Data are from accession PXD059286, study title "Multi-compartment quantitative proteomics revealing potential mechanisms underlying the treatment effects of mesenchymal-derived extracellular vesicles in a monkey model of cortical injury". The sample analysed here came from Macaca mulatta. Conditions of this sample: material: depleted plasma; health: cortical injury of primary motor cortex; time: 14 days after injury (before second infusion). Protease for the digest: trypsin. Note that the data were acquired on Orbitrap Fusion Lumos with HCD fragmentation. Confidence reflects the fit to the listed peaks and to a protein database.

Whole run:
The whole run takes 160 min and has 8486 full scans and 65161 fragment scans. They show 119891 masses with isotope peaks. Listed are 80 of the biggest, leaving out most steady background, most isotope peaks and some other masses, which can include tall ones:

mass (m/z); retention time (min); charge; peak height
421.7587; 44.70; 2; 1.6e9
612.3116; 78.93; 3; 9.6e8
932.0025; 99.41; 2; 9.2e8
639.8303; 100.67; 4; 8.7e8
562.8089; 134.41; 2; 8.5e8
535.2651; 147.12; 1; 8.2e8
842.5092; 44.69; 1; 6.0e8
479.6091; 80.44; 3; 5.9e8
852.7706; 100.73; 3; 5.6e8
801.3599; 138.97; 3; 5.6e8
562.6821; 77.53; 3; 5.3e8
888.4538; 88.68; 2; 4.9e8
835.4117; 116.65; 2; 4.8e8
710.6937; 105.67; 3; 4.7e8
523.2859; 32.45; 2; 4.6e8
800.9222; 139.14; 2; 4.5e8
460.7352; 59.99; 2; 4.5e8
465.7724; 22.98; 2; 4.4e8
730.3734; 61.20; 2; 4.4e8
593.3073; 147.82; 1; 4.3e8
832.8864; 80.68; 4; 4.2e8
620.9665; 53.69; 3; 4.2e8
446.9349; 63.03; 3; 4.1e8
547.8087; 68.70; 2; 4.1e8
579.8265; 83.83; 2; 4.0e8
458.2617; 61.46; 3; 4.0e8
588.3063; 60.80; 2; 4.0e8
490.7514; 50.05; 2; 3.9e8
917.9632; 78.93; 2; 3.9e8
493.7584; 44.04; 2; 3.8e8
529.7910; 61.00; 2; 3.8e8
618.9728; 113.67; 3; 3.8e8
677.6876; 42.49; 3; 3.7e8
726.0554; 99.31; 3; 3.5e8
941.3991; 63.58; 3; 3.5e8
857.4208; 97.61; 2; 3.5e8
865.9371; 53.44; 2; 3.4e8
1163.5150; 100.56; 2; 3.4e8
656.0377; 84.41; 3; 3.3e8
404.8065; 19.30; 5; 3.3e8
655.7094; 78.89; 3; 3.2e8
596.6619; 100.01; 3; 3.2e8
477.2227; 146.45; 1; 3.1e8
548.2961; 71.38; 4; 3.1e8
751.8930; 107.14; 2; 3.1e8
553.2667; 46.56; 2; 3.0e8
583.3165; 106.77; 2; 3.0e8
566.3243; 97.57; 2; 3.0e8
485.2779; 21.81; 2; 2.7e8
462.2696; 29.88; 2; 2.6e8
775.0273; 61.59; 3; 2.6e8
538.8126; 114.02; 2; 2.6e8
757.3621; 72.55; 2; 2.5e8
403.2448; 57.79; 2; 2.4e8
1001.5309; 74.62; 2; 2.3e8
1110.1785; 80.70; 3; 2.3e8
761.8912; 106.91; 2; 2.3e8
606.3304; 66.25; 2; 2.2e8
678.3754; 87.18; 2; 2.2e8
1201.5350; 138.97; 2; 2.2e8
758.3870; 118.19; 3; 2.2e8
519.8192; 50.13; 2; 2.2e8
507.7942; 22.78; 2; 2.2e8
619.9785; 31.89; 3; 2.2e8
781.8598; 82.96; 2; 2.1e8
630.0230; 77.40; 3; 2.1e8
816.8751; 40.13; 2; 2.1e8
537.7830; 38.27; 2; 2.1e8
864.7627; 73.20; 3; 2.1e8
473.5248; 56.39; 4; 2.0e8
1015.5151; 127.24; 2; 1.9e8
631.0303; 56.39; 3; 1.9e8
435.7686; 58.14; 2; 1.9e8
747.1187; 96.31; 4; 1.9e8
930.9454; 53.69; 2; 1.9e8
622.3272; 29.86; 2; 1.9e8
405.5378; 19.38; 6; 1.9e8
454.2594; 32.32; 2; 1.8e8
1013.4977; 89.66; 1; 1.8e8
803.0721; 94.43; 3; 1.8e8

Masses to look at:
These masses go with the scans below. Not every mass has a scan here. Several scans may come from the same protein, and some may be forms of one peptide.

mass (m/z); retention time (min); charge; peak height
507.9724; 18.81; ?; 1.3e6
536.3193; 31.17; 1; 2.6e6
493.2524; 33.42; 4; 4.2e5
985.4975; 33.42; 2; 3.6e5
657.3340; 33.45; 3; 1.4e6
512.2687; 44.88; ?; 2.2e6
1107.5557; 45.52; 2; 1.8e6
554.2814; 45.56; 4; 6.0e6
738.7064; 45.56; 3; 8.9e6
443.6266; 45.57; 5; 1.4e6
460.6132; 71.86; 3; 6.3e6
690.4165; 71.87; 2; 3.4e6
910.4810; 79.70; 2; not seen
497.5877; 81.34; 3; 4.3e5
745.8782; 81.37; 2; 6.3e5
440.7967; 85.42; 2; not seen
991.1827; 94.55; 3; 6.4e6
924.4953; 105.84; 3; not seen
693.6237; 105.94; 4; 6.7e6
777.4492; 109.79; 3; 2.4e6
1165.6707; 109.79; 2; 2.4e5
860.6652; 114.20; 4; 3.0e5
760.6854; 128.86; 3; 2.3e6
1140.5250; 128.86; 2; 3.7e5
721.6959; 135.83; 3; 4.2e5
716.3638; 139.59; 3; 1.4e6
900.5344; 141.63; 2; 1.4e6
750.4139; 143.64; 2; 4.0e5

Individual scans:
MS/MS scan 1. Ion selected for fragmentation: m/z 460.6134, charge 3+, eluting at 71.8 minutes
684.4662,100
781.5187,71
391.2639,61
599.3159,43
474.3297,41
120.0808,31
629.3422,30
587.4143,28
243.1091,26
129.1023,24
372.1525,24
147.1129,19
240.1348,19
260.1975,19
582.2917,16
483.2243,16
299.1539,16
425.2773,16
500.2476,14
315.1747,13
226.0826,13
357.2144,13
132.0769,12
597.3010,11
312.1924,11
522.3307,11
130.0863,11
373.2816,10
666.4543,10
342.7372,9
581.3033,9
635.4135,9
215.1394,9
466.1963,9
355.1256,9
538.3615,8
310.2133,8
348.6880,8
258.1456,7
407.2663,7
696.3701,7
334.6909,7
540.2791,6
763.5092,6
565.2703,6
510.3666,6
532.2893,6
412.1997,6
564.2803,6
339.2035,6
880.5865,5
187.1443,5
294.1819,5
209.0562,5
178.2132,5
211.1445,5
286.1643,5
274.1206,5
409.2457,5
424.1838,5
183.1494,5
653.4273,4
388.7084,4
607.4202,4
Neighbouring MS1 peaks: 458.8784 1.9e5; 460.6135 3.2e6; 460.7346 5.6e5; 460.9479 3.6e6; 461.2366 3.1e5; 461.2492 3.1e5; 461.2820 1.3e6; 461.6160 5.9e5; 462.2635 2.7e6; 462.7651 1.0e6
ID: NQEKVPPLTLLK
P(correct): 0.99
Source protein: Alpha-2-antiplasmin (EGK_07989, G7NHS7)
Assignments:
684.4662,100 <y6+>
781.5187,71 <y7+>
391.2639,61 <y7++>
599.3159,43 <b5+>
474.3297,41 <y4+>
120.0808,31 <unassigned>
629.3422,30 <unassigned>
587.4143,28 <y5+>
243.1091,26 <b2+>
129.1023,24 <y1-H2O+>
372.1525,24 <b3+>
147.1129,19 <y1+>
240.1348,19 <internal EK-H2O>
260.1975,19 <y2+>
582.2917,16 <b5-NH3+>
483.2243,16 <b4-NH3+>
299.1539,16 <unassigned>
425.2773,16 <internal PLTL>
500.2476,14 <b4+>
315.1747,13 <unassigned>
226.0826,13 <b2-NH3+>
357.2144,13 <internal EKV>
132.0769,12 <unassigned>
597.3010,11 <unassigned>
312.1924,11 <internal PLT>
522.3307,11 <internal PPLTL>
130.0863,11 <y1-NH3+>
373.2816,10 <y3+>
666.4543,10 <y6-H2O+>
342.7372,9 <y6++>
581.3033,9 <b5-H2O+>
635.4135,9 <internal PPLTLL>
215.1394,9 <internal LT>
466.1963,9 <unassigned>
355.1256,9 <b3-NH3+>
538.3615,8 <internal PLTLL>
310.2133,8 <unassigned>
348.6880,8 <b6++>
258.1456,7 <internal EK>
407.2663,7 <internal VPPL>
696.3701,7 <b6+>
334.6909,7 <unassigned>
540.2791,6 <unassigned>
763.5092,6 <y7-H2O+>
565.2703,6 <unassigned>
510.3666,6 <unassigned>
532.2893,6 <unassigned>
412.1997,6 <unassigned>
564.2803,6 <unassigned>
339.2035,6 <internal EKV-H2O>
880.5865,5 <y8+>
187.1443,5 <y3++>
294.1819,5 <internal VPP>
209.0562,5 <unassigned>
178.2132,5 <unassigned>
211.1445,5 <internal PL>
286.1643,5 <unassigned>
274.1206,5 <unassigned>
409.2457,5 <internal PPLT>
424.1838,5 <unassigned>
183.1494,5 <internal PL-CO>
653.4273,4 <unassigned>
388.7084,4 <unassigned>
607.4202,4 <unassigned>

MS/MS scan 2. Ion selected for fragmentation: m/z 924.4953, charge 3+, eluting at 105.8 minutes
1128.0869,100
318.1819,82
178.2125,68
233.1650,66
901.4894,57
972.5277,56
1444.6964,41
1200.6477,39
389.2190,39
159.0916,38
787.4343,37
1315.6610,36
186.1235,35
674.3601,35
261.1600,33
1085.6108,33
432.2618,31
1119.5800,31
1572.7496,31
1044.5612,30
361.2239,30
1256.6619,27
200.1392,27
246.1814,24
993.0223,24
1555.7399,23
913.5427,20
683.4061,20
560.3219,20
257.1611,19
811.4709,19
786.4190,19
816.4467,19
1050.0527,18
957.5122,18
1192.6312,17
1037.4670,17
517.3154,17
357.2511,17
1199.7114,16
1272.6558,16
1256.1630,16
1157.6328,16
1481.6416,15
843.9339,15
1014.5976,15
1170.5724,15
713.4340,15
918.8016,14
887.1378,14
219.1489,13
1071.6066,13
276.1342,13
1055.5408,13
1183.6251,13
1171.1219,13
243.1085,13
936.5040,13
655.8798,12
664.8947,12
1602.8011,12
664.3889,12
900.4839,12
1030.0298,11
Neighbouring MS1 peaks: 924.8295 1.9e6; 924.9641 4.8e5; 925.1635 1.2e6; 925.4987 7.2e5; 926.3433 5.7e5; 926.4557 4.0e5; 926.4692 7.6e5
ID: LFGAKPVSLTGKQEDDLANINQWVK
P(correct): 0.99
Source protein: Alpha-2-antiplasmin (EGK_07989, G7NHS7)
Assignments:
1128.0869,100 <y20++>
318.1819,82 <b3+>
178.2125,68 <unassigned>
233.1650,66 <a2+>
901.4894,57 <y7+>
972.5277,56 <y8+>
1444.6964,41 <y12+>
1200.6477,39 <y10+>
389.2190,39 <b4+>
159.0916,38 <Imm-W>
787.4343,37 <y6+>
1315.6610,36 <y11+>
186.1235,35 <internal GK>
674.3601,35 <y5+>
261.1600,33 <b2+>
1085.6108,33 <y9+>
432.2618,31 <y3+>
1119.5800,31 <y20-NH3++>
1572.7496,31 <y13+>
1044.5612,30 <unassigned>
361.2239,30 <a4+>
1256.6619,27 <y23++ iso1>
200.1392,27 <internal AK>
246.1814,24 <y2+>
993.0223,24 <b19++>
1555.7399,23 <y13-NH3+>
913.5427,20 <b9+>
683.4061,20 <unassigned>
560.3219,20 <y4+>
257.1611,19 <internal KQ>
811.4709,19 <unassigned>
786.4190,19 <b15++>
816.4467,19 <unassigned>
1050.0527,18 <unassigned>
957.5122,18 <unassigned>
1192.6312,17 <unassigned>
1037.4670,17 <unassigned>
517.3154,17 <b5+>
357.2511,17 <unassigned>
1199.7114,16 <b12+>
1272.6558,16 <unassigned>
1256.1630,16 <y23++>
1157.6328,16 <unassigned>
1481.6416,15 <unassigned>
843.9339,15 <b16++>
1014.5976,15 <b10+>
1170.5724,15 <unassigned>
713.4340,15 <b7+>
918.8016,14 <unassigned>
887.1378,14 <unassigned>
219.1489,13 <unassigned>
1071.6066,13 <b11+>
276.1342,13 <internal FGA>
1055.5408,13 <unassigned>
1183.6251,13 <y10-NH3+>
1171.1219,13 <unassigned>
243.1085,13 <internal NQ>
936.5040,13 <unassigned>
655.8798,12 <b13-NH3++>
664.8947,12 <b13++ iso1>
1602.8011,12 <unassigned>
664.3889,12 <b13++>
900.4839,12 <b17++>
1030.0298,11 <y18++>

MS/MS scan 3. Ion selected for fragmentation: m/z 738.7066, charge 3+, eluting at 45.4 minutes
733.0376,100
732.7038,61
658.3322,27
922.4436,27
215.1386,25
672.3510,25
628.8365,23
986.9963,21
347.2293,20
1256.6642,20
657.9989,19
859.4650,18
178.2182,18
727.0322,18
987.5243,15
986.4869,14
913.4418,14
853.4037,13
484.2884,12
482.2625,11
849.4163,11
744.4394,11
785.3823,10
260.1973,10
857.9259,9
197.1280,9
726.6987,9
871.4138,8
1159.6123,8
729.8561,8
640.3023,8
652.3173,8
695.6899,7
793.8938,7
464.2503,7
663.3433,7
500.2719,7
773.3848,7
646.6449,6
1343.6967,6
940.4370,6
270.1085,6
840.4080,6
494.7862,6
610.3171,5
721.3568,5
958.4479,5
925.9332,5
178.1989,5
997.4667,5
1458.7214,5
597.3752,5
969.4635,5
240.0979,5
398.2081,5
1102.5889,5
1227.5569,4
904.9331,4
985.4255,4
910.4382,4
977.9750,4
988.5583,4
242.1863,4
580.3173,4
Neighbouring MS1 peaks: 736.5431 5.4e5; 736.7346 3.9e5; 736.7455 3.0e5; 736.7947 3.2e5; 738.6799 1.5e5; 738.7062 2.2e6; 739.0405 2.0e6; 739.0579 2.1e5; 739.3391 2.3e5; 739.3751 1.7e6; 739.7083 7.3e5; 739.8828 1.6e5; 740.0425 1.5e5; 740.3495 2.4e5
ID: ELKEQQDSPGDKDFLHSLK
P(correct): 0.99
Source protein: Alpha-2-antiplasmin (EGK_07989, G7NHS7)
Assignments:
733.0376,100 <p-NH3+++>
732.7038,61 <p-H2O+++>
658.3322,27 <y17+++ iso1>
922.4436,27 <y16++>
215.1386,25 <a2+>
672.3510,25 <y12++>
628.8365,23 <y11++>
986.9963,21 <y17++ iso1>
347.2293,20 <y3+>
1256.6642,20 <y11+>
657.9989,19 <y17+++>
859.4650,18 <y7+>
178.2182,18 <unassigned>
727.0322,18 <unassigned>
987.5243,15 <unassigned>
986.4869,14 <y17++>
913.4418,14 <y16-H2O++>
853.4037,13 <b7-H2O+>
484.2884,12 <y4+>
482.2625,11 <b4-H2O+>
849.4163,11 <y15-NH3++>
744.4394,11 <y6+>
785.3823,10 <y14-NH3++>
260.1973,10 <y2+>
857.9259,9 <y15++>
197.1280,9 <unassigned>
726.6987,9 <unassigned>
871.4138,8 <b7+>
1159.6123,8 <y10+>
729.8561,8 <unassigned>
640.3023,8 <unassigned>
652.3173,8 <unassigned>
695.6899,7 <y18+++>
793.8938,7 <y14++>
464.2503,7 <unassigned>
663.3433,7 <y12-H2O++>
500.2719,7 <b4+>
773.3848,7 <unassigned>
646.6449,6 <unassigned>
1343.6967,6 <y12+>
940.4370,6 <b8-H2O+>
270.1085,6 <internal PGD>
840.4080,6 <unassigned>
494.7862,6 <unassigned>
610.3171,5 <b5-H2O+>
721.3568,5 <y13-NH3++>
958.4479,5 <b8+>
925.9332,5 <b16-NH3++>
178.1989,5 <unassigned>
997.4667,5 <unassigned>
1458.7214,5 <y13+>
597.3752,5 <y5+>
969.4635,5 <unassigned>
240.0979,5 <unassigned>
398.2081,5 <unassigned>
1102.5889,5 <y9+>
1227.5569,4 <b11+>
904.9331,4 <unassigned>
985.4255,4 <unassigned>
910.4382,4 <unassigned>
977.9750,4 <unassigned>
988.5583,4 <unassigned>
242.1863,4 <y2-H2O+>
580.3173,4 <unassigned>

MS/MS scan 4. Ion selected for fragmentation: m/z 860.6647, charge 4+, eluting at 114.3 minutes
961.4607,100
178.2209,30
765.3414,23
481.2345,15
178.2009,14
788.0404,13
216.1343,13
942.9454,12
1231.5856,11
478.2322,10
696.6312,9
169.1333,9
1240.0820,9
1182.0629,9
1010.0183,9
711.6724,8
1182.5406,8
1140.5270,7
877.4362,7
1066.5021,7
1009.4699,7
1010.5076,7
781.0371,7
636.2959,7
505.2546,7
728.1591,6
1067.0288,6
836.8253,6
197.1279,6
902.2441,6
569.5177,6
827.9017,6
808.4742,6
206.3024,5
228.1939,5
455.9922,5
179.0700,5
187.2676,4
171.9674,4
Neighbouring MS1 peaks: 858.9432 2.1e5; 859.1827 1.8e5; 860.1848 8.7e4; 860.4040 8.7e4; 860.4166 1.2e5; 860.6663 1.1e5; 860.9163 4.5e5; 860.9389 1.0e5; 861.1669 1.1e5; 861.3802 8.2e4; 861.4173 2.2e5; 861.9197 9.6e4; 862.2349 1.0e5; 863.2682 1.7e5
ID: SKFDPSLTQRDSFHLDEQFTVPVEMMQAR
P(correct): 0.90
Source protein: Alpha-2-antiplasmin (EGK_07989, G7NHS7)
Assignments:
961.4607,100 <y8+>
178.2209,30 <unassigned>
765.3414,23 <y6+>
481.2345,15 <y8++>
178.2009,14 <unassigned>
788.0404,13 <unassigned>
216.1343,13 <b2+>
942.9454,12 <unassigned>
1231.5856,11 <b21-NH3++>
478.2322,10 <b4+>
696.6312,9 <unassigned>
169.1333,9 <internal VP-CO>
1240.0820,9 <unassigned>
1182.0629,9 <b20-NH3++>
1010.0183,9 <unassigned>
711.6724,8 <unassigned>
1182.5406,8 <unassigned>
1140.5270,7 <y19++>
877.4362,7 <unassigned>
1066.5021,7 <b18++>
1009.4699,7 <unassigned>
1010.5076,7 <unassigned>
781.0371,7 <unassigned>
636.2959,7 <y5+>
505.2546,7 <y4+>
728.1591,6 <unassigned>
1067.0288,6 <unassigned>
836.8253,6 <unassigned>
197.1279,6 <internal VP>
902.2441,6 <unassigned>
569.5177,6 <unassigned>
827.9017,6 <unassigned>
808.4742,6 <unassigned>
206.3024,5 <unassigned>
228.1939,5 <unassigned>
455.9922,5 <unassigned>
179.0700,5 <unassigned>
187.2676,4 <unassigned>
171.9674,4 <unassigned>

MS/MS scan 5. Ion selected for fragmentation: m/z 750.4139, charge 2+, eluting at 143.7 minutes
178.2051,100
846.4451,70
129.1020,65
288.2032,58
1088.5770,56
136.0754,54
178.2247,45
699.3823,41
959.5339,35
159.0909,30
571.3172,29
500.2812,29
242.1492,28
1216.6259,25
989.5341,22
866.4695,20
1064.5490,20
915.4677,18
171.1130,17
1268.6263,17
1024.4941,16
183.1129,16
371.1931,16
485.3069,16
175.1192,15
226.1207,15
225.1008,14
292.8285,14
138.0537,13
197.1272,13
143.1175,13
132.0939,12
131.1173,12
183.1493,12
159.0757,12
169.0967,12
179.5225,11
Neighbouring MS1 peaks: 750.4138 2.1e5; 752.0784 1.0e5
ID: LGLQELFQAPDLR
P(correct): 0.99
Source protein: Alpha-2-antiplasmin (EGK_07989, G7NHS7)
Assignments:
178.2051,100 <unassigned>
846.4451,70 <y7+>
129.1020,65 <unassigned>
288.2032,58 <y2+>
1088.5770,56 <y9+>
136.0754,54 <unassigned>
178.2247,45 <unassigned>
699.3823,41 <y6+>
959.5339,35 <y8+>
159.0909,30 <unassigned>
571.3172,29 <y5+>
500.2812,29 <y4+>
242.1492,28 <unassigned>
1216.6259,25 <y10+>
989.5341,22 <unassigned>
866.4695,20 <unassigned>
1064.5490,20 <unassigned>
915.4677,18 <unassigned>
171.1130,17 <b2+>
1268.6263,17 <unassigned>
1024.4941,16 <unassigned>
183.1129,16 <unassigned>
371.1931,16 <internal LQE>
485.3069,16 <unassigned>
175.1192,15 <y1+>
226.1207,15 <unassigned>
225.1008,14 <unassigned>
292.8285,14 <unassigned>
138.0537,13 <unassigned>
197.1272,13 <unassigned>
143.1175,13 <a2+>
132.0939,12 <unassigned>
131.1173,12 <unassigned>
183.1493,12 <unassigned>
159.0757,12 <unassigned>
169.0967,12 <unassigned>
179.5225,11 <unassigned>

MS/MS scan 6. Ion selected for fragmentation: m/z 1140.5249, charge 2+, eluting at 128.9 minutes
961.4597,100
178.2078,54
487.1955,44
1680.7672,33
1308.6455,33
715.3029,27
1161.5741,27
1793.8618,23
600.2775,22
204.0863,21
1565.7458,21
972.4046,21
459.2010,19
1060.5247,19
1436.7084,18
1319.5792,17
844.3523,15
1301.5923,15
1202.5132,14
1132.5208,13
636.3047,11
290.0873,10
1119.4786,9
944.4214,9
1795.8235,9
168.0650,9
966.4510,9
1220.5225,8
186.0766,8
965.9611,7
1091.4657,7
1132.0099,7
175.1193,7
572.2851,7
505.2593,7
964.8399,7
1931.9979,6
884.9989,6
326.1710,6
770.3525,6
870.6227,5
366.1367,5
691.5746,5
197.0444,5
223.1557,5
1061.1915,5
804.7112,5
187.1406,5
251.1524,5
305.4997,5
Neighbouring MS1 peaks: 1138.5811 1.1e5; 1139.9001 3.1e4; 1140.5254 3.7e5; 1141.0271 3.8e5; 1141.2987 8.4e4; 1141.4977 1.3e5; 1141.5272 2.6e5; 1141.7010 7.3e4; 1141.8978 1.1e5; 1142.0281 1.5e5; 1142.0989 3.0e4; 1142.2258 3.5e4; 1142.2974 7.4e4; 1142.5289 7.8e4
Against scan 4, the neutral mass is about 1159.59 Da lighter. Recurring here: scan 4's y4+, y5+ and y8+.
ID: DSFHLDEQFTVPVEMMQAR
P(correct): 0.99
Source protein: Alpha-2-antiplasmin (EGK_07989, G7NHS7)
Assignments:
961.4597,100 <y8+>
178.2078,54 <unassigned>
487.1955,44 <b4+>
1680.7672,33 <y14+>
1308.6455,33 <y11+>
715.3029,27 <b6+>
1161.5741,27 <y10+>
1793.8618,23 <y15+>
600.2775,22 <b5+>
204.0863,21 <unassigned>
1565.7458,21 <y13+>
972.4046,21 <b8+>
459.2010,19 <a4+>
1060.5247,19 <y9+>
1436.7084,18 <y12+>
1319.5792,17 <b11+>
844.3523,15 <b7+>
1301.5923,15 <b11-H2O+>
1202.5132,14 <b10-H2O+>
1132.5208,13 <p-NH3++ iso1>
636.3047,11 <y5+>
290.0873,10 <unassigned>
1119.4786,9 <b9+>
944.4214,9 <y8-NH3+>
1795.8235,9 <unassigned>
168.0650,9 <unassigned>
966.4510,9 <unassigned>
1220.5225,8 <b10+>
186.0766,8 <unassigned>
965.9611,7 <y16++>
1091.4657,7 <unassigned>
1132.0099,7 <p-NH3++>
175.1193,7 <y1+>
572.2851,7 <y10-H2O++>
505.2593,7 <y4+>
964.8399,7 <unassigned>
1931.9979,6 <unassigned>
884.9989,6 <unassigned>
326.1710,6 <internal PVE>
770.3525,6 <unassigned>
870.6227,5 <unassigned>
366.1367,5 <unassigned>
691.5746,5 <unassigned>
197.0444,5 <unassigned>
223.1557,5 <internal HL-CO>
1061.1915,5 <unassigned>
804.7112,5 <unassigned>
187.1406,5 <unassigned>
251.1524,5 <internal HL>
305.4997,5 <unassigned>

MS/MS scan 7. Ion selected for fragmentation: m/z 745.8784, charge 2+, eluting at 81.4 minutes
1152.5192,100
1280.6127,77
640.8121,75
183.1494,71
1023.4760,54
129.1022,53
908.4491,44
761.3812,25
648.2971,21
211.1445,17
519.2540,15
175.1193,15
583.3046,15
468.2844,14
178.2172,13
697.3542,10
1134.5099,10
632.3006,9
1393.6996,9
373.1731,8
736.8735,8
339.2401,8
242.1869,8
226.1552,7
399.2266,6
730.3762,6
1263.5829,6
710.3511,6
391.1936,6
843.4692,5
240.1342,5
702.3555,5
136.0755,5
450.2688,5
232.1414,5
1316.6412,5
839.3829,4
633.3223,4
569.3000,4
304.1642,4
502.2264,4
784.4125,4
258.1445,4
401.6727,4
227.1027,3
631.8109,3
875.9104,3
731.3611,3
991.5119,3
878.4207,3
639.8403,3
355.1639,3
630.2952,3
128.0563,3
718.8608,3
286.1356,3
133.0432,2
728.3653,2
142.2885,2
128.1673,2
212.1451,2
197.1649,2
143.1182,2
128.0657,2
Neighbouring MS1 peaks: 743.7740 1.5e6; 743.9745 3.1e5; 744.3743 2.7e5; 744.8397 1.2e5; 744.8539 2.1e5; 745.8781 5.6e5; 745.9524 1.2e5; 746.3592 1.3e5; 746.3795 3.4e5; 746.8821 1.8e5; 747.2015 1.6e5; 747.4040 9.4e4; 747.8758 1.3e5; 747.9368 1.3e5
ID: PIKEDFLEQSER
P(correct): 0.99
Source protein: Alpha-2-antiplasmin (EGK_07989, G7NHS7)
Assignments:
1152.5192,100 <y9+>
1280.6127,77 <y10+>
640.8121,75 <y10++>
183.1494,71 <a2+>
1023.4760,54 <y8+>
129.1022,53 <unassigned>
908.4491,44 <y7+>
761.3812,25 <y6+>
648.2971,21 <y5+>
211.1445,17 <b2+>
519.2540,15 <y4+>
175.1193,15 <y1+>
583.3046,15 <b5+>
468.2844,14 <b4+>
178.2172,13 <unassigned>
697.3542,10 <y11++>
1134.5099,10 <y9-H2O+>
632.3006,9 <y10-NH3++>
1393.6996,9 <y11+>
373.1731,8 <internal KED>
736.8735,8 <p-H2O++>
339.2401,8 <b3+>
242.1869,8 <internal IK>
226.1552,7 <unassigned>
399.2266,6 <unassigned>
730.3762,6 <b6+>
1263.5829,6 <y10-NH3+>
710.3511,6 <unassigned>
391.1936,6 <y3+>
843.4692,5 <b7+>
240.1342,5 <internal KE-H2O>
702.3555,5 <unassigned>
136.0755,5 <unassigned>
450.2688,5 <b4-H2O+>
232.1414,5 <unassigned>
1316.6412,5 <b11+>
839.3829,4 <unassigned>
633.3223,4 <unassigned>
569.3000,4 <unassigned>
304.1642,4 <y2+>
502.2264,4 <y4-NH3+>
784.4125,4 <unassigned>
258.1445,4 <internal KE>
401.6727,4 <unassigned>
227.1027,3 <unassigned>
631.8109,3 <y10-H2O++>
875.9104,3 <unassigned>
731.3611,3 <unassigned>
991.5119,3 <unassigned>
878.4207,3 <unassigned>
639.8403,3 <unassigned>
355.1639,3 <internal KED-H2O>
630.2952,3 <unassigned>
128.0563,3 <unassigned>
718.8608,3 <unassigned>
286.1356,3 <unassigned>
133.0432,2 <unassigned>
728.3653,2 <unassigned>
142.2885,2 <unassigned>
128.1673,2 <unassigned>
212.1451,2 <unassigned>
197.1649,2 <unassigned>
143.1182,2 <unassigned>
128.0657,2 <unassigned>

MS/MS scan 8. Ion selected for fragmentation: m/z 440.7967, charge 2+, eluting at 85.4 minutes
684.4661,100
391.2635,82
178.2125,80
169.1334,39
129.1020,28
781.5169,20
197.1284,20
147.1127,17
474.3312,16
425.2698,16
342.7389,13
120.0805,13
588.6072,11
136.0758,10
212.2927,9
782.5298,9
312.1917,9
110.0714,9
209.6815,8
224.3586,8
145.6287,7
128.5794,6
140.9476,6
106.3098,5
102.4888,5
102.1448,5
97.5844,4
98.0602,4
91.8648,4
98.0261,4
Relative to scan 1, this peptide measures about 499.24 Da lighter. The peaks in common include that scan's y1+, y4+, y6+, y6++, y7+ and y7++. Moved by the same mass: that scan's b6+ to 197.1284 (b2+ here).
ID: VPPLTLLK
P(correct): 0.95
Source protein: Alpha-2-antiplasmin (EGK_07989, G7NHS7)
Assignments:
684.4661,100 <y6+>
391.2635,82 <y7++>
178.2125,80 <unassigned>
169.1334,39 <a2+>
129.1020,28 <y1-H2O+>
781.5169,20 <y7+>
197.1284,20 <b2+>
147.1127,17 <y1+>
474.3312,16 <y4+>
425.2698,16 <unassigned>
342.7389,13 <y6++>
120.0805,13 <unassigned>
588.6072,11 <unassigned>
136.0758,10 <unassigned>
212.2927,9 <unassigned>
782.5298,9 <unassigned>
312.1917,9 <internal PLT>
110.0714,9 <unassigned>
209.6815,8 <unassigned>
224.3586,8 <unassigned>
145.6287,7 <unassigned>
128.5794,6 <unassigned>
140.9476,6 <unassigned>
106.3098,5 <unassigned>
102.4888,5 <unassigned>
102.1448,5 <unassigned>
97.5844,4 <unassigned>
98.0602,4 <unassigned>
91.8648,4 <unassigned>
98.0261,4 <unassigned>

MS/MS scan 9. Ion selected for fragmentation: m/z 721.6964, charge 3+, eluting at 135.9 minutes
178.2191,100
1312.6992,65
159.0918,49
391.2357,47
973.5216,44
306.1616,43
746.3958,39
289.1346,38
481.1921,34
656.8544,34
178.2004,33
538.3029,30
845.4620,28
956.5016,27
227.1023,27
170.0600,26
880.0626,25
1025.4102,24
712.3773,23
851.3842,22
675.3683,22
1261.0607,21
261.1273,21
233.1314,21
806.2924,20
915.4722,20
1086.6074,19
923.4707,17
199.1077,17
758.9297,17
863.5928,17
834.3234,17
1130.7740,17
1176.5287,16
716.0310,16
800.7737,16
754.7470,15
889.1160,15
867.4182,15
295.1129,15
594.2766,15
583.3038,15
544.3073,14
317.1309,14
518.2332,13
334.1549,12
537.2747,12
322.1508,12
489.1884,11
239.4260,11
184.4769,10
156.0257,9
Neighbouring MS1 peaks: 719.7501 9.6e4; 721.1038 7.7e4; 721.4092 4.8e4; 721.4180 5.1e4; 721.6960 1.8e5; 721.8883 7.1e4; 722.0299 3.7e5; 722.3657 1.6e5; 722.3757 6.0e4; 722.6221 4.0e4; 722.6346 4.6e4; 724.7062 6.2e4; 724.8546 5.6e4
ID: WFM[Oxidation]LEQPEIQVAHFPFK
P(correct): 0.99
Source protein: Alpha-2-antiplasmin (EGK_07989, G7NHS7)
Assignments:
178.2191,100 <unassigned>
1312.6992,65 <y11+>
159.0918,49 <Imm-W>
391.2357,47 <y3+>
973.5216,44 <y8+>
306.1616,43 <a2+>
746.3958,39 <y6+>
289.1346,38 <unassigned>
481.1921,34 <b3+>
656.8544,34 <y11++>
178.2004,33 <unassigned>
538.3029,30 <y4+>
845.4620,28 <y7+>
956.5016,27 <y8-NH3+>
227.1023,27 <internal PE>
170.0600,26 <unassigned>
880.0626,25 <unassigned>
1025.4102,24 <unassigned>
712.3773,23 <y12-NH3++>
851.3842,22 <b6+>
675.3683,22 <y5+>
1261.0607,21 <unassigned>
261.1273,21 <internal M[Oxidation]L>
233.1314,21 <internal M[Oxidation]L-CO>
806.2924,20 <unassigned>
915.4722,20 <y15++>
1086.6074,19 <y9+>
923.4707,17 <unassigned>
199.1077,17 <internal PE-CO>
758.9297,17 <unassigned>
863.5928,17 <unassigned>
834.3234,17 <unassigned>
1130.7740,17 <unassigned>
1176.5287,16 <unassigned>
716.0310,16 <p-NH3+++>
800.7737,16 <unassigned>
754.7470,15 <unassigned>
889.1160,15 <unassigned>
867.4182,15 <unassigned>
295.1129,15 <internal FM[Oxidation]>
594.2766,15 <b4+>
583.3038,15 <unassigned>
544.3073,14 <unassigned>
317.1309,14 <unassigned>
518.2332,13 <unassigned>
334.1549,12 <b2+>
537.2747,12 <unassigned>
322.1508,12 <unassigned>
489.1884,11 <unassigned>
239.4260,11 <unassigned>
184.4769,10 <unassigned>
156.0257,9 <unassigned>

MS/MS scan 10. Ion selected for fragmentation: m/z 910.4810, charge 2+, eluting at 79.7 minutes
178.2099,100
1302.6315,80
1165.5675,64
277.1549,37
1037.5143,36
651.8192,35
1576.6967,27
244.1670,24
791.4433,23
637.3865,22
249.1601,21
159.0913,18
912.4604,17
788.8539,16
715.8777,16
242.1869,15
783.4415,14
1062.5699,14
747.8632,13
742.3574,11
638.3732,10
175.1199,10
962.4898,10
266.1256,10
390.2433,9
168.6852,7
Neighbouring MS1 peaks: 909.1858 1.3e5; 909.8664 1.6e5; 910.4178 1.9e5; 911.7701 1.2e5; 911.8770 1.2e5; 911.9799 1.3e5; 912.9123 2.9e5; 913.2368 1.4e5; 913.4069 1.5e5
ID: LYLKHQMDLMATLSR
P(correct): 0.99
Source protein: Alpha-2-antiplasmin (EGK_07989, G7NHS7)
Assignments:
178.2099,100 <unassigned>
1302.6315,80 <y11+>
1165.5675,64 <y10+>
277.1549,37 <b2+>
1037.5143,36 <y9+>
651.8192,35 <y11++>
1576.6967,27 <unassigned>
244.1670,24 <unassigned>
791.4433,23 <y7+>
637.3865,22 <b5-H2O+>
249.1601,21 <a2+>
159.0913,18 <unassigned>
912.4604,17 <unassigned>
788.8539,16 <unassigned>
715.8777,16 <y12++>
242.1869,15 <internal LK>
783.4415,14 <b6+>
1062.5699,14 <unassigned>
747.8632,13 <unassigned>
742.3574,11 <unassigned>
638.3732,10 <b5-NH3+>
175.1199,10 <y1+>
962.4898,10 <unassigned>
266.1256,10 <internal HQ>
390.2433,9 <b3+>
168.6852,7 <unassigned>

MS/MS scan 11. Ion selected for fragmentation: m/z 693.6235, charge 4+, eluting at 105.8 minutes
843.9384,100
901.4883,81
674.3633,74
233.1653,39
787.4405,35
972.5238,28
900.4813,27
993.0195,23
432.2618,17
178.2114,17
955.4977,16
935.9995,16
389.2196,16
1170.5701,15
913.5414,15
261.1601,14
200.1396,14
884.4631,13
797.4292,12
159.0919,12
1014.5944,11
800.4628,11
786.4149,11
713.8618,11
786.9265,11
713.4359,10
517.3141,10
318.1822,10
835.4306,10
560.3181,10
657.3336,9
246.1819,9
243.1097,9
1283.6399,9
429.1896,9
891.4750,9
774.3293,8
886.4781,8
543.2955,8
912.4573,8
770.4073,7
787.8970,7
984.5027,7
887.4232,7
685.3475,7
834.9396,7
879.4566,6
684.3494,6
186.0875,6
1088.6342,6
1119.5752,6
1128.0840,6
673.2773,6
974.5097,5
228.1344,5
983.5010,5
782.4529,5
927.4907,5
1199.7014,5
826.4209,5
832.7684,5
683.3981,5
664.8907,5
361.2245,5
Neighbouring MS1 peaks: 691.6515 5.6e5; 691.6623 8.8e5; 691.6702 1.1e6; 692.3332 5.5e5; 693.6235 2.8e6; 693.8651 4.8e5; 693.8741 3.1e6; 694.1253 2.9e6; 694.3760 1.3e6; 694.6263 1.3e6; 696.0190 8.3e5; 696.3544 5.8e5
The same neutral mass as scan 2, at another charge and at about the same time. The peaks in common include scan 2's y2+, y3+, y4+, y5+, y6+, y7+, y8+ and y20++.
ID: LFGAKPVSLTGKQEDDLANINQWVK
P(correct): 0.99
Source protein: Alpha-2-antiplasmin (EGK_07989, G7NHS7)
Assignments:
843.9384,100 <b16++>
901.4883,81 <y7+>
674.3633,74 <y5+>
233.1653,39 <a2+>
787.4405,35 <y6+>
972.5238,28 <y8+>
900.4813,27 <b17++>
993.0195,23 <b19++>
432.2618,17 <y3+>
178.2114,17 <unassigned>
955.4977,16 <y8-NH3+>
935.9995,16 <b18++>
389.2196,16 <b4+>
1170.5701,15 <unassigned>
913.5414,15 <b9+>
261.1601,14 <b2+>
200.1396,14 <internal AK>
884.4631,13 <y7-NH3+>
797.4292,12 <unassigned>
159.0919,12 <Imm-W>
1014.5944,11 <b10+>
800.4628,11 <b8+>
786.4149,11 <b15++>
713.8618,11 <y12-H2O++>
786.9265,11 <unassigned>
713.4359,10 <b7+>
517.3141,10 <b5+>
318.1822,10 <b3+>
835.4306,10 <b16-NH3++>
560.3181,10 <y4+>
657.3336,9 <y5-NH3+>
246.1819,9 <y2+>
243.1097,9 <internal NQ>
1283.6399,9 <unassigned>
429.1896,9 <internal NQW>
891.4750,9 <b17-H2O++>
774.3293,8 <unassigned>
886.4781,8 <unassigned>
543.2955,8 <y4-NH3+>
912.4573,8 <unassigned>
770.4073,7 <y6-NH3+>
787.8970,7 <unassigned>
984.5027,7 <b19-NH3++>
887.4232,7 <unassigned>
685.3475,7 <unassigned>
834.9396,7 <b16-H2O++>
879.4566,6 <y15++>
684.3494,6 <unassigned>
186.0875,6 <internal AN>
1088.6342,6 <unassigned>
1119.5752,6 <y20-NH3++>
1128.0840,6 <y20++>
673.2773,6 <unassigned>
974.5097,5 <unassigned>
228.1344,5 <internal NI>
983.5010,5 <unassigned>
782.4529,5 <b8-H2O+>
927.4907,5 <b18-NH3++>
1199.7014,5 <b12+>
826.4209,5 <unassigned>
832.7684,5 <unassigned>
683.3981,5 <unassigned>
664.8907,5 <unassigned>
361.2245,5 <a4+>

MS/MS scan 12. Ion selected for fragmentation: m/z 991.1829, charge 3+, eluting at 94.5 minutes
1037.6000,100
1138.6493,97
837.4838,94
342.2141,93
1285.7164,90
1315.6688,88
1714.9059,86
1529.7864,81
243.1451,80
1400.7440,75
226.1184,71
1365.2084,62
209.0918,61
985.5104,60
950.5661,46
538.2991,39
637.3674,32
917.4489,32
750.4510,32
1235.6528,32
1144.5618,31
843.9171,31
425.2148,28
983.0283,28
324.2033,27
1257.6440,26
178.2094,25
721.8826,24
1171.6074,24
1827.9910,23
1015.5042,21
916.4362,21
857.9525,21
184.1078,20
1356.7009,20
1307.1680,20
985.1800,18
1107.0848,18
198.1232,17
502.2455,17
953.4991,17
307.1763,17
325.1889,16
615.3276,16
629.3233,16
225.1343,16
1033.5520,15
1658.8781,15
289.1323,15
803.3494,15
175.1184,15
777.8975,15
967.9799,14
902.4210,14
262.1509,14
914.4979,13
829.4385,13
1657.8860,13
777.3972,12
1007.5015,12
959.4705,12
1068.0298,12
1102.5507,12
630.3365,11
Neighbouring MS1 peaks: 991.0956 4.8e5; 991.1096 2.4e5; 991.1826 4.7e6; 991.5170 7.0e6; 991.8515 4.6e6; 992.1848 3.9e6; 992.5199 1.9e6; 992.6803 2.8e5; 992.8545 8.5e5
ID: unidentified

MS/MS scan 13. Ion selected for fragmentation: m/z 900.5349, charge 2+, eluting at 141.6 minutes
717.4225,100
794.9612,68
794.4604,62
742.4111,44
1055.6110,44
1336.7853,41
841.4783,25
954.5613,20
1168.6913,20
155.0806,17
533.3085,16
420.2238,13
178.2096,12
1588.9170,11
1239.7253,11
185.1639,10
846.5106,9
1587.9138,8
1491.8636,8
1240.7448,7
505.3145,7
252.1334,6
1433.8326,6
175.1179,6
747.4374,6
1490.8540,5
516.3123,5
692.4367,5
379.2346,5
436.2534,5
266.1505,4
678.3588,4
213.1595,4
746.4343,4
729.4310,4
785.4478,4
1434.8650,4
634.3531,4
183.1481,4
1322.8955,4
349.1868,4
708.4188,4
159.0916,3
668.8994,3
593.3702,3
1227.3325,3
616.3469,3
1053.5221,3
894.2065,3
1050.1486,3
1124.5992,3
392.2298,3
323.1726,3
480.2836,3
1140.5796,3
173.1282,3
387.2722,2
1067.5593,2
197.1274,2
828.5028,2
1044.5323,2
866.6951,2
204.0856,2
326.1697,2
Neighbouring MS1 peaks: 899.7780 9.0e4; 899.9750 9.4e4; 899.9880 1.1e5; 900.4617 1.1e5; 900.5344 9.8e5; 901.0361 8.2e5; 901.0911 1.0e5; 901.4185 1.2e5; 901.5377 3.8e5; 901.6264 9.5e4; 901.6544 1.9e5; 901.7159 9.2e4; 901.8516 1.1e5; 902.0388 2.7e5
ID: VIPGPPALTLVPEELVR
P(correct): 0.99
Source protein: Macrophage colony-stimulating factor 1 receptor (EGK_17019, G7MVL9)
Assignments:
717.4225,100 <y13++>
794.9612,68 <y15++ iso1>
794.4604,62 <y15++>
742.4111,44 <y6+>
1055.6110,44 <y9+>
1336.7853,41 <y12+>
841.4783,25 <y7+>
954.5613,20 <y8+>
1168.6913,20 <y10+>
155.0806,17 <internal PG>
533.3085,16 <internal PGPPAL>
420.2238,13 <internal PGPPA>
178.2096,12 <unassigned>
1588.9170,11 <y15+ iso1>
1239.7253,11 <y11+>
185.1639,10 <a2+>
846.5106,9 <b9+>
1587.9138,8 <y15+>
1491.8636,8 <y14+ iso1>
1240.7448,7 <unassigned>
505.3145,7 <unassigned>
252.1334,6 <internal PGP>
1433.8326,6 <y13+>
175.1179,6 <y1+>
747.4374,6 <unassigned>
1490.8540,5 <y14+>
516.3123,5 <y4+>
692.4367,5 <unassigned>
379.2346,5 <internal PPAL>
436.2534,5 <unassigned>
266.1505,4 <internal PPA>
678.3588,4 <unassigned>
213.1595,4 <b2+>
746.4343,4 <unassigned>
729.4310,4 <unassigned>
785.4478,4 <y15-H2O++>
1434.8650,4 <unassigned>
634.3531,4 <unassigned>
183.1481,4 <unassigned>
1322.8955,4 <unassigned>
349.1868,4 <internal PGPP>
708.4188,4 <y13-H2O++>
159.0916,3 <unassigned>
668.8994,3 <y12++>
593.3702,3 <internal PPALTL>
1227.3325,3 <unassigned>
616.3469,3 <unassigned>
1053.5221,3 <unassigned>
894.2065,3 <unassigned>
1050.1486,3 <unassigned>
1124.5992,3 <unassigned>
392.2298,3 <unassigned>
323.1726,3 <internal GPPA>
480.2836,3 <internal PPALT>
1140.5796,3 <unassigned>
173.1282,3 <unassigned>
387.2722,2 <y3+>
1067.5593,2 <unassigned>
197.1274,2 <internal VP>
828.5028,2 <b9-H2O+>
1044.5323,2 <unassigned>
866.6951,2 <unassigned>
204.0856,2 <unassigned>
326.1697,2 <internal VPE>

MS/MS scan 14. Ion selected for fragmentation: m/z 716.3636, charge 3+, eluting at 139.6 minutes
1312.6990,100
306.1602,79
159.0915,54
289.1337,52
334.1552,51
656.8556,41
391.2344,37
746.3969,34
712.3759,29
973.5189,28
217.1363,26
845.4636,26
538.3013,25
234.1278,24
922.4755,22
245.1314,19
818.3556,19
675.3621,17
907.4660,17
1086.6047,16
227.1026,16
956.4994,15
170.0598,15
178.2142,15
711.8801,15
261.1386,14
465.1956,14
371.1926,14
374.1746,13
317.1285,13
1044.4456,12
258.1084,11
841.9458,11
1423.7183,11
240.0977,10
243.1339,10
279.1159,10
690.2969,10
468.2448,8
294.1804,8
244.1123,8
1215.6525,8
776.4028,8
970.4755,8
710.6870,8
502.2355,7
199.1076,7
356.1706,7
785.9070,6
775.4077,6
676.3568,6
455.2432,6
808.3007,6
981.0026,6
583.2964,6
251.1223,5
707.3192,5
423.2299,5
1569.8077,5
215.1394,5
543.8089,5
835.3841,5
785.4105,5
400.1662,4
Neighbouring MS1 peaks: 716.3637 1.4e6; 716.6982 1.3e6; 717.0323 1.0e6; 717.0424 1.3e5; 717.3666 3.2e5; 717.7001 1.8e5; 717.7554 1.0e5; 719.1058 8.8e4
Relative to scan 9, the neutral mass is about 16.00 Da lighter. Recurring here: that scan's y4+, y5+, y6+, y7+, y8+, y9+, y11+ and y11++. Moved by the same mass, divided by the ion's charge: that scan's b3+ to 465.1956, b6+ to 835.3841, y15++ to 907.4660.
ID: WFMLEQPEIQVAHFPFK
P(correct): 0.99
Source protein: Alpha-2-antiplasmin (EGK_07989, G7NHS7)
Assignments:
1312.6990,100 <y11+>
306.1602,79 <a2+>
159.0915,54 <Imm-W>
289.1337,52 <unassigned>
334.1552,51 <b2+>
656.8556,41 <y11++>
391.2344,37 <y3+>
746.3969,34 <y6+>
712.3759,29 <y12-NH3++>
973.5189,28 <y8+>
217.1363,26 <internal ML-CO>
845.4636,26 <y7+>
538.3013,25 <y4+>
234.1278,24 <unassigned>
922.4755,22 <unassigned>
245.1314,19 <internal ML>
818.3556,19 <b6-NH3+>
675.3621,17 <y5+>
907.4660,17 <y15++>
1086.6047,16 <y9+>
227.1026,16 <internal PE>
956.4994,15 <y8-NH3+>
170.0598,15 <unassigned>
178.2142,15 <unassigned>
711.8801,15 <y12-H2O++>
261.1386,14 <y4-NH3++>
465.1956,14 <b3+>
371.1926,14 <internal LEQ>
374.1746,13 <internal MLE>
317.1285,13 <unassigned>
1044.4456,12 <b8-NH3+>
258.1084,11 <internal EQ>
841.9458,11 <y14++>
1423.7183,11 <y12-NH3+>
240.0977,10 <internal EQ-H2O>
243.1339,10 <internal LE>
279.1159,10 <internal FM>
690.2969,10 <unassigned>
468.2448,8 <internal LEQP>
294.1804,8 <y2+>
244.1123,8 <unassigned>
1215.6525,8 <y10+>
776.4028,8 <y13-H2O++>
970.4755,8 <unassigned>
710.6870,8 <p-NH3+++>
502.2355,7 <internal MLEQ>
199.1076,7 <internal PE-CO>
356.1706,7 <internal AHF>
785.9070,6 <y13++ iso1>
775.4077,6 <unassigned>
676.3568,6 <unassigned>
455.2432,6 <internal VAHF>
808.3007,6 <unassigned>
981.0026,6 <y16++>
583.2964,6 <unassigned>
251.1223,5 <internal FM-CO>
707.3192,5 <b5+>
423.2299,5 <y7++>
1569.8077,5 <y13+>
215.1394,5 <internal LE-CO>
543.8089,5 <y9++>
835.3841,5 <b6+>
785.4105,5 <y13++>
400.1662,4 <unassigned>

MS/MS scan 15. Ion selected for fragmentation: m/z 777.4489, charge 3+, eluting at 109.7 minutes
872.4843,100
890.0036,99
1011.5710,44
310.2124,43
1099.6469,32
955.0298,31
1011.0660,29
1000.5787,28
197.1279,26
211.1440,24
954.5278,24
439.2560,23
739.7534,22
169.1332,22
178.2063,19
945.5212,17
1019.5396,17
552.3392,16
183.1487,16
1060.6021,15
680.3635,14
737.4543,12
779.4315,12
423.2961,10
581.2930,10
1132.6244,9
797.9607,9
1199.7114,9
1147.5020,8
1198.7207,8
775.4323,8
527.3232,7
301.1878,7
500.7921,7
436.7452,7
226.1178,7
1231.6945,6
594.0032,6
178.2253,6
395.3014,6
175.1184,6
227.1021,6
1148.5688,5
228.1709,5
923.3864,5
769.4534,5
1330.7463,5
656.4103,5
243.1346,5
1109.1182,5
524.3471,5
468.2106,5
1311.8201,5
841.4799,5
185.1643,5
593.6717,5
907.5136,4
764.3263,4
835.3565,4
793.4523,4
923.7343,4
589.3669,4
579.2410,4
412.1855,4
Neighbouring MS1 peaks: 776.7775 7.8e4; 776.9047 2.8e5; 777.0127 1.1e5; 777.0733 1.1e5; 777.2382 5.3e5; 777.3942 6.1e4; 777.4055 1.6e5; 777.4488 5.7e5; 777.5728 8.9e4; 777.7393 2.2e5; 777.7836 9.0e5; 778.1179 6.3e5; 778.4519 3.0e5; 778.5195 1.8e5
ID: IPVIEPSGPELVVKPGETVTLR
P(correct): 0.99
Source protein: Macrophage colony-stimulating factor 1 receptor (EGK_17019, G7MVL9)
Assignments:
872.4843,100 <y8+>
890.0036,99 <y17++>
1011.5710,44 <y19++ iso1>
310.2124,43 <b3+>
1099.6469,32 <y10+>
955.0298,31 <y18++ iso1>
1011.0660,29 <y19++>
1000.5787,28 <y9+>
197.1279,26 <internal PV>
211.1440,24 <b2+>
954.5278,24 <y18++>
439.2560,23 <internal PVIE>
739.7534,22 <y21+++>
169.1332,22 <internal PV-CO>
178.2063,19 <unassigned>
945.5212,17 <y18-H2O++>
1019.5396,17 <b10+>
552.3392,16 <b5+>
183.1487,16 <a2+>
1060.6021,15 <y20++>
680.3635,14 <unassigned>
737.4543,12 <unassigned>
779.4315,12 <unassigned>
423.2961,10 <b4+>
581.2930,10 <internal PSGPEL>
1132.6244,9 <b11+>
797.9607,9 <y15++>
1199.7114,9 <unassigned>
1147.5020,8 <unassigned>
1198.7207,8 <y11+>
775.4323,8 <y7+>
527.3232,7 <unassigned>
301.1878,7 <unassigned>
500.7921,7 <y9++>
436.7452,7 <y8++>
226.1178,7 <unassigned>
1231.6945,6 <b12+>
594.0032,6 <unassigned>
178.2253,6 <unassigned>
395.3014,6 <a4+>
175.1184,6 <y1+>
227.1021,6 <internal EP>
1148.5688,5 <unassigned>
228.1709,5 <internal VK>
923.3864,5 <unassigned>
769.4534,5 <y14++>
1330.7463,5 <unassigned>
656.4103,5 <unassigned>
243.1346,5 <internal IE>
1109.1182,5 <y21++>
524.3471,5 <a5+>
468.2106,5 <internal PSGPE>
1311.8201,5 <unassigned>
841.4799,5 <y16++>
185.1643,5 <unassigned>
593.6717,5 <unassigned>
907.5136,4 <unassigned>
764.3263,4 <unassigned>
835.3565,4 <unassigned>
793.4523,4 <b8+>
923.7343,4 <unassigned>
589.3669,4 <y5+>
579.2410,4 <unassigned>
412.1855,4 <unassigned>

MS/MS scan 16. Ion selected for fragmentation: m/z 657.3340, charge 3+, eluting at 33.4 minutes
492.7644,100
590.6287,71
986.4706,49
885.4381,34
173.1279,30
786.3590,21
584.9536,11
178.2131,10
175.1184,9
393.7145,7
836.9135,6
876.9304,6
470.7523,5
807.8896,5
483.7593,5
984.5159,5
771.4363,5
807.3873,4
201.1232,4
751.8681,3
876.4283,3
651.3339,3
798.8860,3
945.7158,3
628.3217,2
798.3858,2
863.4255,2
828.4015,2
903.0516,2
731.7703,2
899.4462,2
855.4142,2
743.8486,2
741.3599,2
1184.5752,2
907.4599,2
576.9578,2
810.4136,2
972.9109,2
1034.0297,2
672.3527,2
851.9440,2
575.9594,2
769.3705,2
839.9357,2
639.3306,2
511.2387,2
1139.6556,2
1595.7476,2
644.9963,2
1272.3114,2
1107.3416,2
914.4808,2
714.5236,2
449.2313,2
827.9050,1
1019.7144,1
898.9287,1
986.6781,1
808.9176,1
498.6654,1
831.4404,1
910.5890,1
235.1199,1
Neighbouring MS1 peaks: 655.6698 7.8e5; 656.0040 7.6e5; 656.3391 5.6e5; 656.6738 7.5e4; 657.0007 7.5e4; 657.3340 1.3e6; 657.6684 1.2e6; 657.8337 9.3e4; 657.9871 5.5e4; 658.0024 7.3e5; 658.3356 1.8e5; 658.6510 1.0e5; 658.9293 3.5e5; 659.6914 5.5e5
ID: SLPGIC[Carbamidomethyl]SRDPTPEQTRR
P(correct): 0.90
Source protein: Alpha-2-antiplasmin (EGK_07989, G7NHS7)
Assignments:
492.7644,100 <y8++>
590.6287,71 <y15+++>
986.4706,49 <b9+>
885.4381,34 <y15++>
173.1279,30 <a2+>
786.3590,21 <unassigned>
584.9536,11 <unassigned>
178.2131,10 <unassigned>
175.1184,9 <y1+>
393.7145,7 <y6++>
836.9135,6 <y14++>
876.9304,6 <y15-NH3++>
470.7523,5 <unassigned>
807.8896,5 <unassigned>
483.7593,5 <y8-H2O++>
984.5159,5 <y8+>
771.4363,5 <unassigned>
807.3873,4 <unassigned>
201.1232,4 <b2+>
751.8681,3 <unassigned>
876.4283,3 <y15-H2O++>
651.3339,3 <p-H2O+++>
798.8860,3 <unassigned>
945.7158,3 <unassigned>
628.3217,2 <y16+++>
798.3858,2 <unassigned>
863.4255,2 <unassigned>
828.4015,2 <y14-NH3++>
903.0516,2 <unassigned>
731.7703,2 <unassigned>
899.4462,2 <unassigned>
855.4142,2 <unassigned>
743.8486,2 <unassigned>
741.3599,2 <unassigned>
1184.5752,2 <b11+>
907.4599,2 <unassigned>
576.9578,2 <unassigned>
810.4136,2 <unassigned>
972.9109,2 <unassigned>
1034.0297,2 <unassigned>
672.3527,2 <unassigned>
851.9440,2 <unassigned>
575.9594,2 <unassigned>
769.3705,2 <unassigned>
839.9357,2 <unassigned>
639.3306,2 <unassigned>
511.2387,2 <unassigned>
1139.6556,2 <unassigned>
1595.7476,2 <unassigned>
644.9963,2 <unassigned>
1272.3114,2 <unassigned>
1107.3416,2 <unassigned>
914.4808,2 <unassigned>
714.5236,2 <unassigned>
449.2313,2 <unassigned>
827.9050,1 <y14-H2O++>
1019.7144,1 <unassigned>
898.9287,1 <unassigned>
986.6781,1 <unassigned>
808.9176,1 <unassigned>
498.6654,1 <unassigned>
831.4404,1 <unassigned>
910.5890,1 <unassigned>
235.1199,1 <unassigned>

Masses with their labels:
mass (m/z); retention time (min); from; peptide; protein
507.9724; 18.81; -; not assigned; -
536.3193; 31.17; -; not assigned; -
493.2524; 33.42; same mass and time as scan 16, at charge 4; SLPGIC[Carbamidomethyl]SRDPTPEQTRR; Alpha-2-antiplasmin (G7NHS7)
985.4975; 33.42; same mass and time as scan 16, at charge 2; SLPGIC[Carbamidomethyl]SRDPTPEQTRR; Alpha-2-antiplasmin (G7NHS7)
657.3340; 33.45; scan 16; SLPGIC[Carbamidomethyl]SRDPTPEQTRR; Alpha-2-antiplasmin (G7NHS7)
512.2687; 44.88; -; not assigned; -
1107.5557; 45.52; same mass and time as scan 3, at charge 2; ELKEQQDSPGDKDFLHSLK; Alpha-2-antiplasmin (G7NHS7)
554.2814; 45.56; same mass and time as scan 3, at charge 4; ELKEQQDSPGDKDFLHSLK; Alpha-2-antiplasmin (G7NHS7)
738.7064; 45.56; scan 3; ELKEQQDSPGDKDFLHSLK; Alpha-2-antiplasmin (G7NHS7)
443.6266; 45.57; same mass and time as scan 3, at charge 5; ELKEQQDSPGDKDFLHSLK; Alpha-2-antiplasmin (G7NHS7)
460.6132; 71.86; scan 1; NQEKVPPLTLLK; Alpha-2-antiplasmin (G7NHS7)
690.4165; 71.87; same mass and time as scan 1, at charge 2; NQEKVPPLTLLK; Alpha-2-antiplasmin (G7NHS7)
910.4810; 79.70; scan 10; LYLKHQMDLMATLSR; Alpha-2-antiplasmin (G7NHS7)
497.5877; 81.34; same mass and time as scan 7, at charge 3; PIKEDFLEQSER; Alpha-2-antiplasmin (G7NHS7)
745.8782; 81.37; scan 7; PIKEDFLEQSER; Alpha-2-antiplasmin (G7NHS7)
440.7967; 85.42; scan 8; VPPLTLLK; Alpha-2-antiplasmin (G7NHS7)
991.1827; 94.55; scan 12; not assigned; -
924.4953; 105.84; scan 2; LFGAKPVSLTGKQEDDLANINQWVK; Alpha-2-antiplasmin (G7NHS7)
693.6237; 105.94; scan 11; LFGAKPVSLTGKQEDDLANINQWVK; Alpha-2-antiplasmin (G7NHS7)
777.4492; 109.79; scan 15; IPVIEPSGPELVVKPGETVTLR; Macrophage colony-stimulating factor 1 receptor (G7MVL9)
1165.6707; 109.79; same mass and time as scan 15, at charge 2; IPVIEPSGPELVVKPGETVTLR; Macrophage colony-stimulating factor 1 receptor (G7MVL9)
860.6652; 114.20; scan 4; SKFDPSLTQRDSFHLDEQFTVPVEMMQAR; Alpha-2-antiplasmin (G7NHS7)
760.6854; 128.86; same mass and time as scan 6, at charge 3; DSFHLDEQFTVPVEMMQAR; Alpha-2-antiplasmin (G7NHS7)
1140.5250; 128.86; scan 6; DSFHLDEQFTVPVEMMQAR; Alpha-2-antiplasmin (G7NHS7)
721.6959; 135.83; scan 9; WFM[Oxidation]LEQPEIQVAHFPFK; Alpha-2-antiplasmin (G7NHS7)
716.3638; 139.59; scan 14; WFMLEQPEIQVAHFPFK; Alpha-2-antiplasmin (G7NHS7)
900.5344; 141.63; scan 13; VIPGPPALTLVPEELVR; Macrophage colony-stimulating factor 1 receptor (G7MVL9)
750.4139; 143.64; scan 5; LGLQELFQAPDLR; Alpha-2-antiplasmin (G7NHS7)

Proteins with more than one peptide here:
- Scans 1, 2, 3, 4, 5, 6, 7, 8, 9, 10, 11, 14 and 16: 11 peptides of Alpha-2-antiplasmin (EGK_07989, G7NHS7). These scans cover residues 40-51, 65-81, 173-209, 243-271, 277-293, 339-366 and 443-461 of its 491 residues.
- Scans 13 and 15: 2 peptides of Macrophage colony-stimulating factor 1 receptor (EGK_17019, G7MVL9). These scans cover residues 99-120 and 372-388 of its 1150 residues.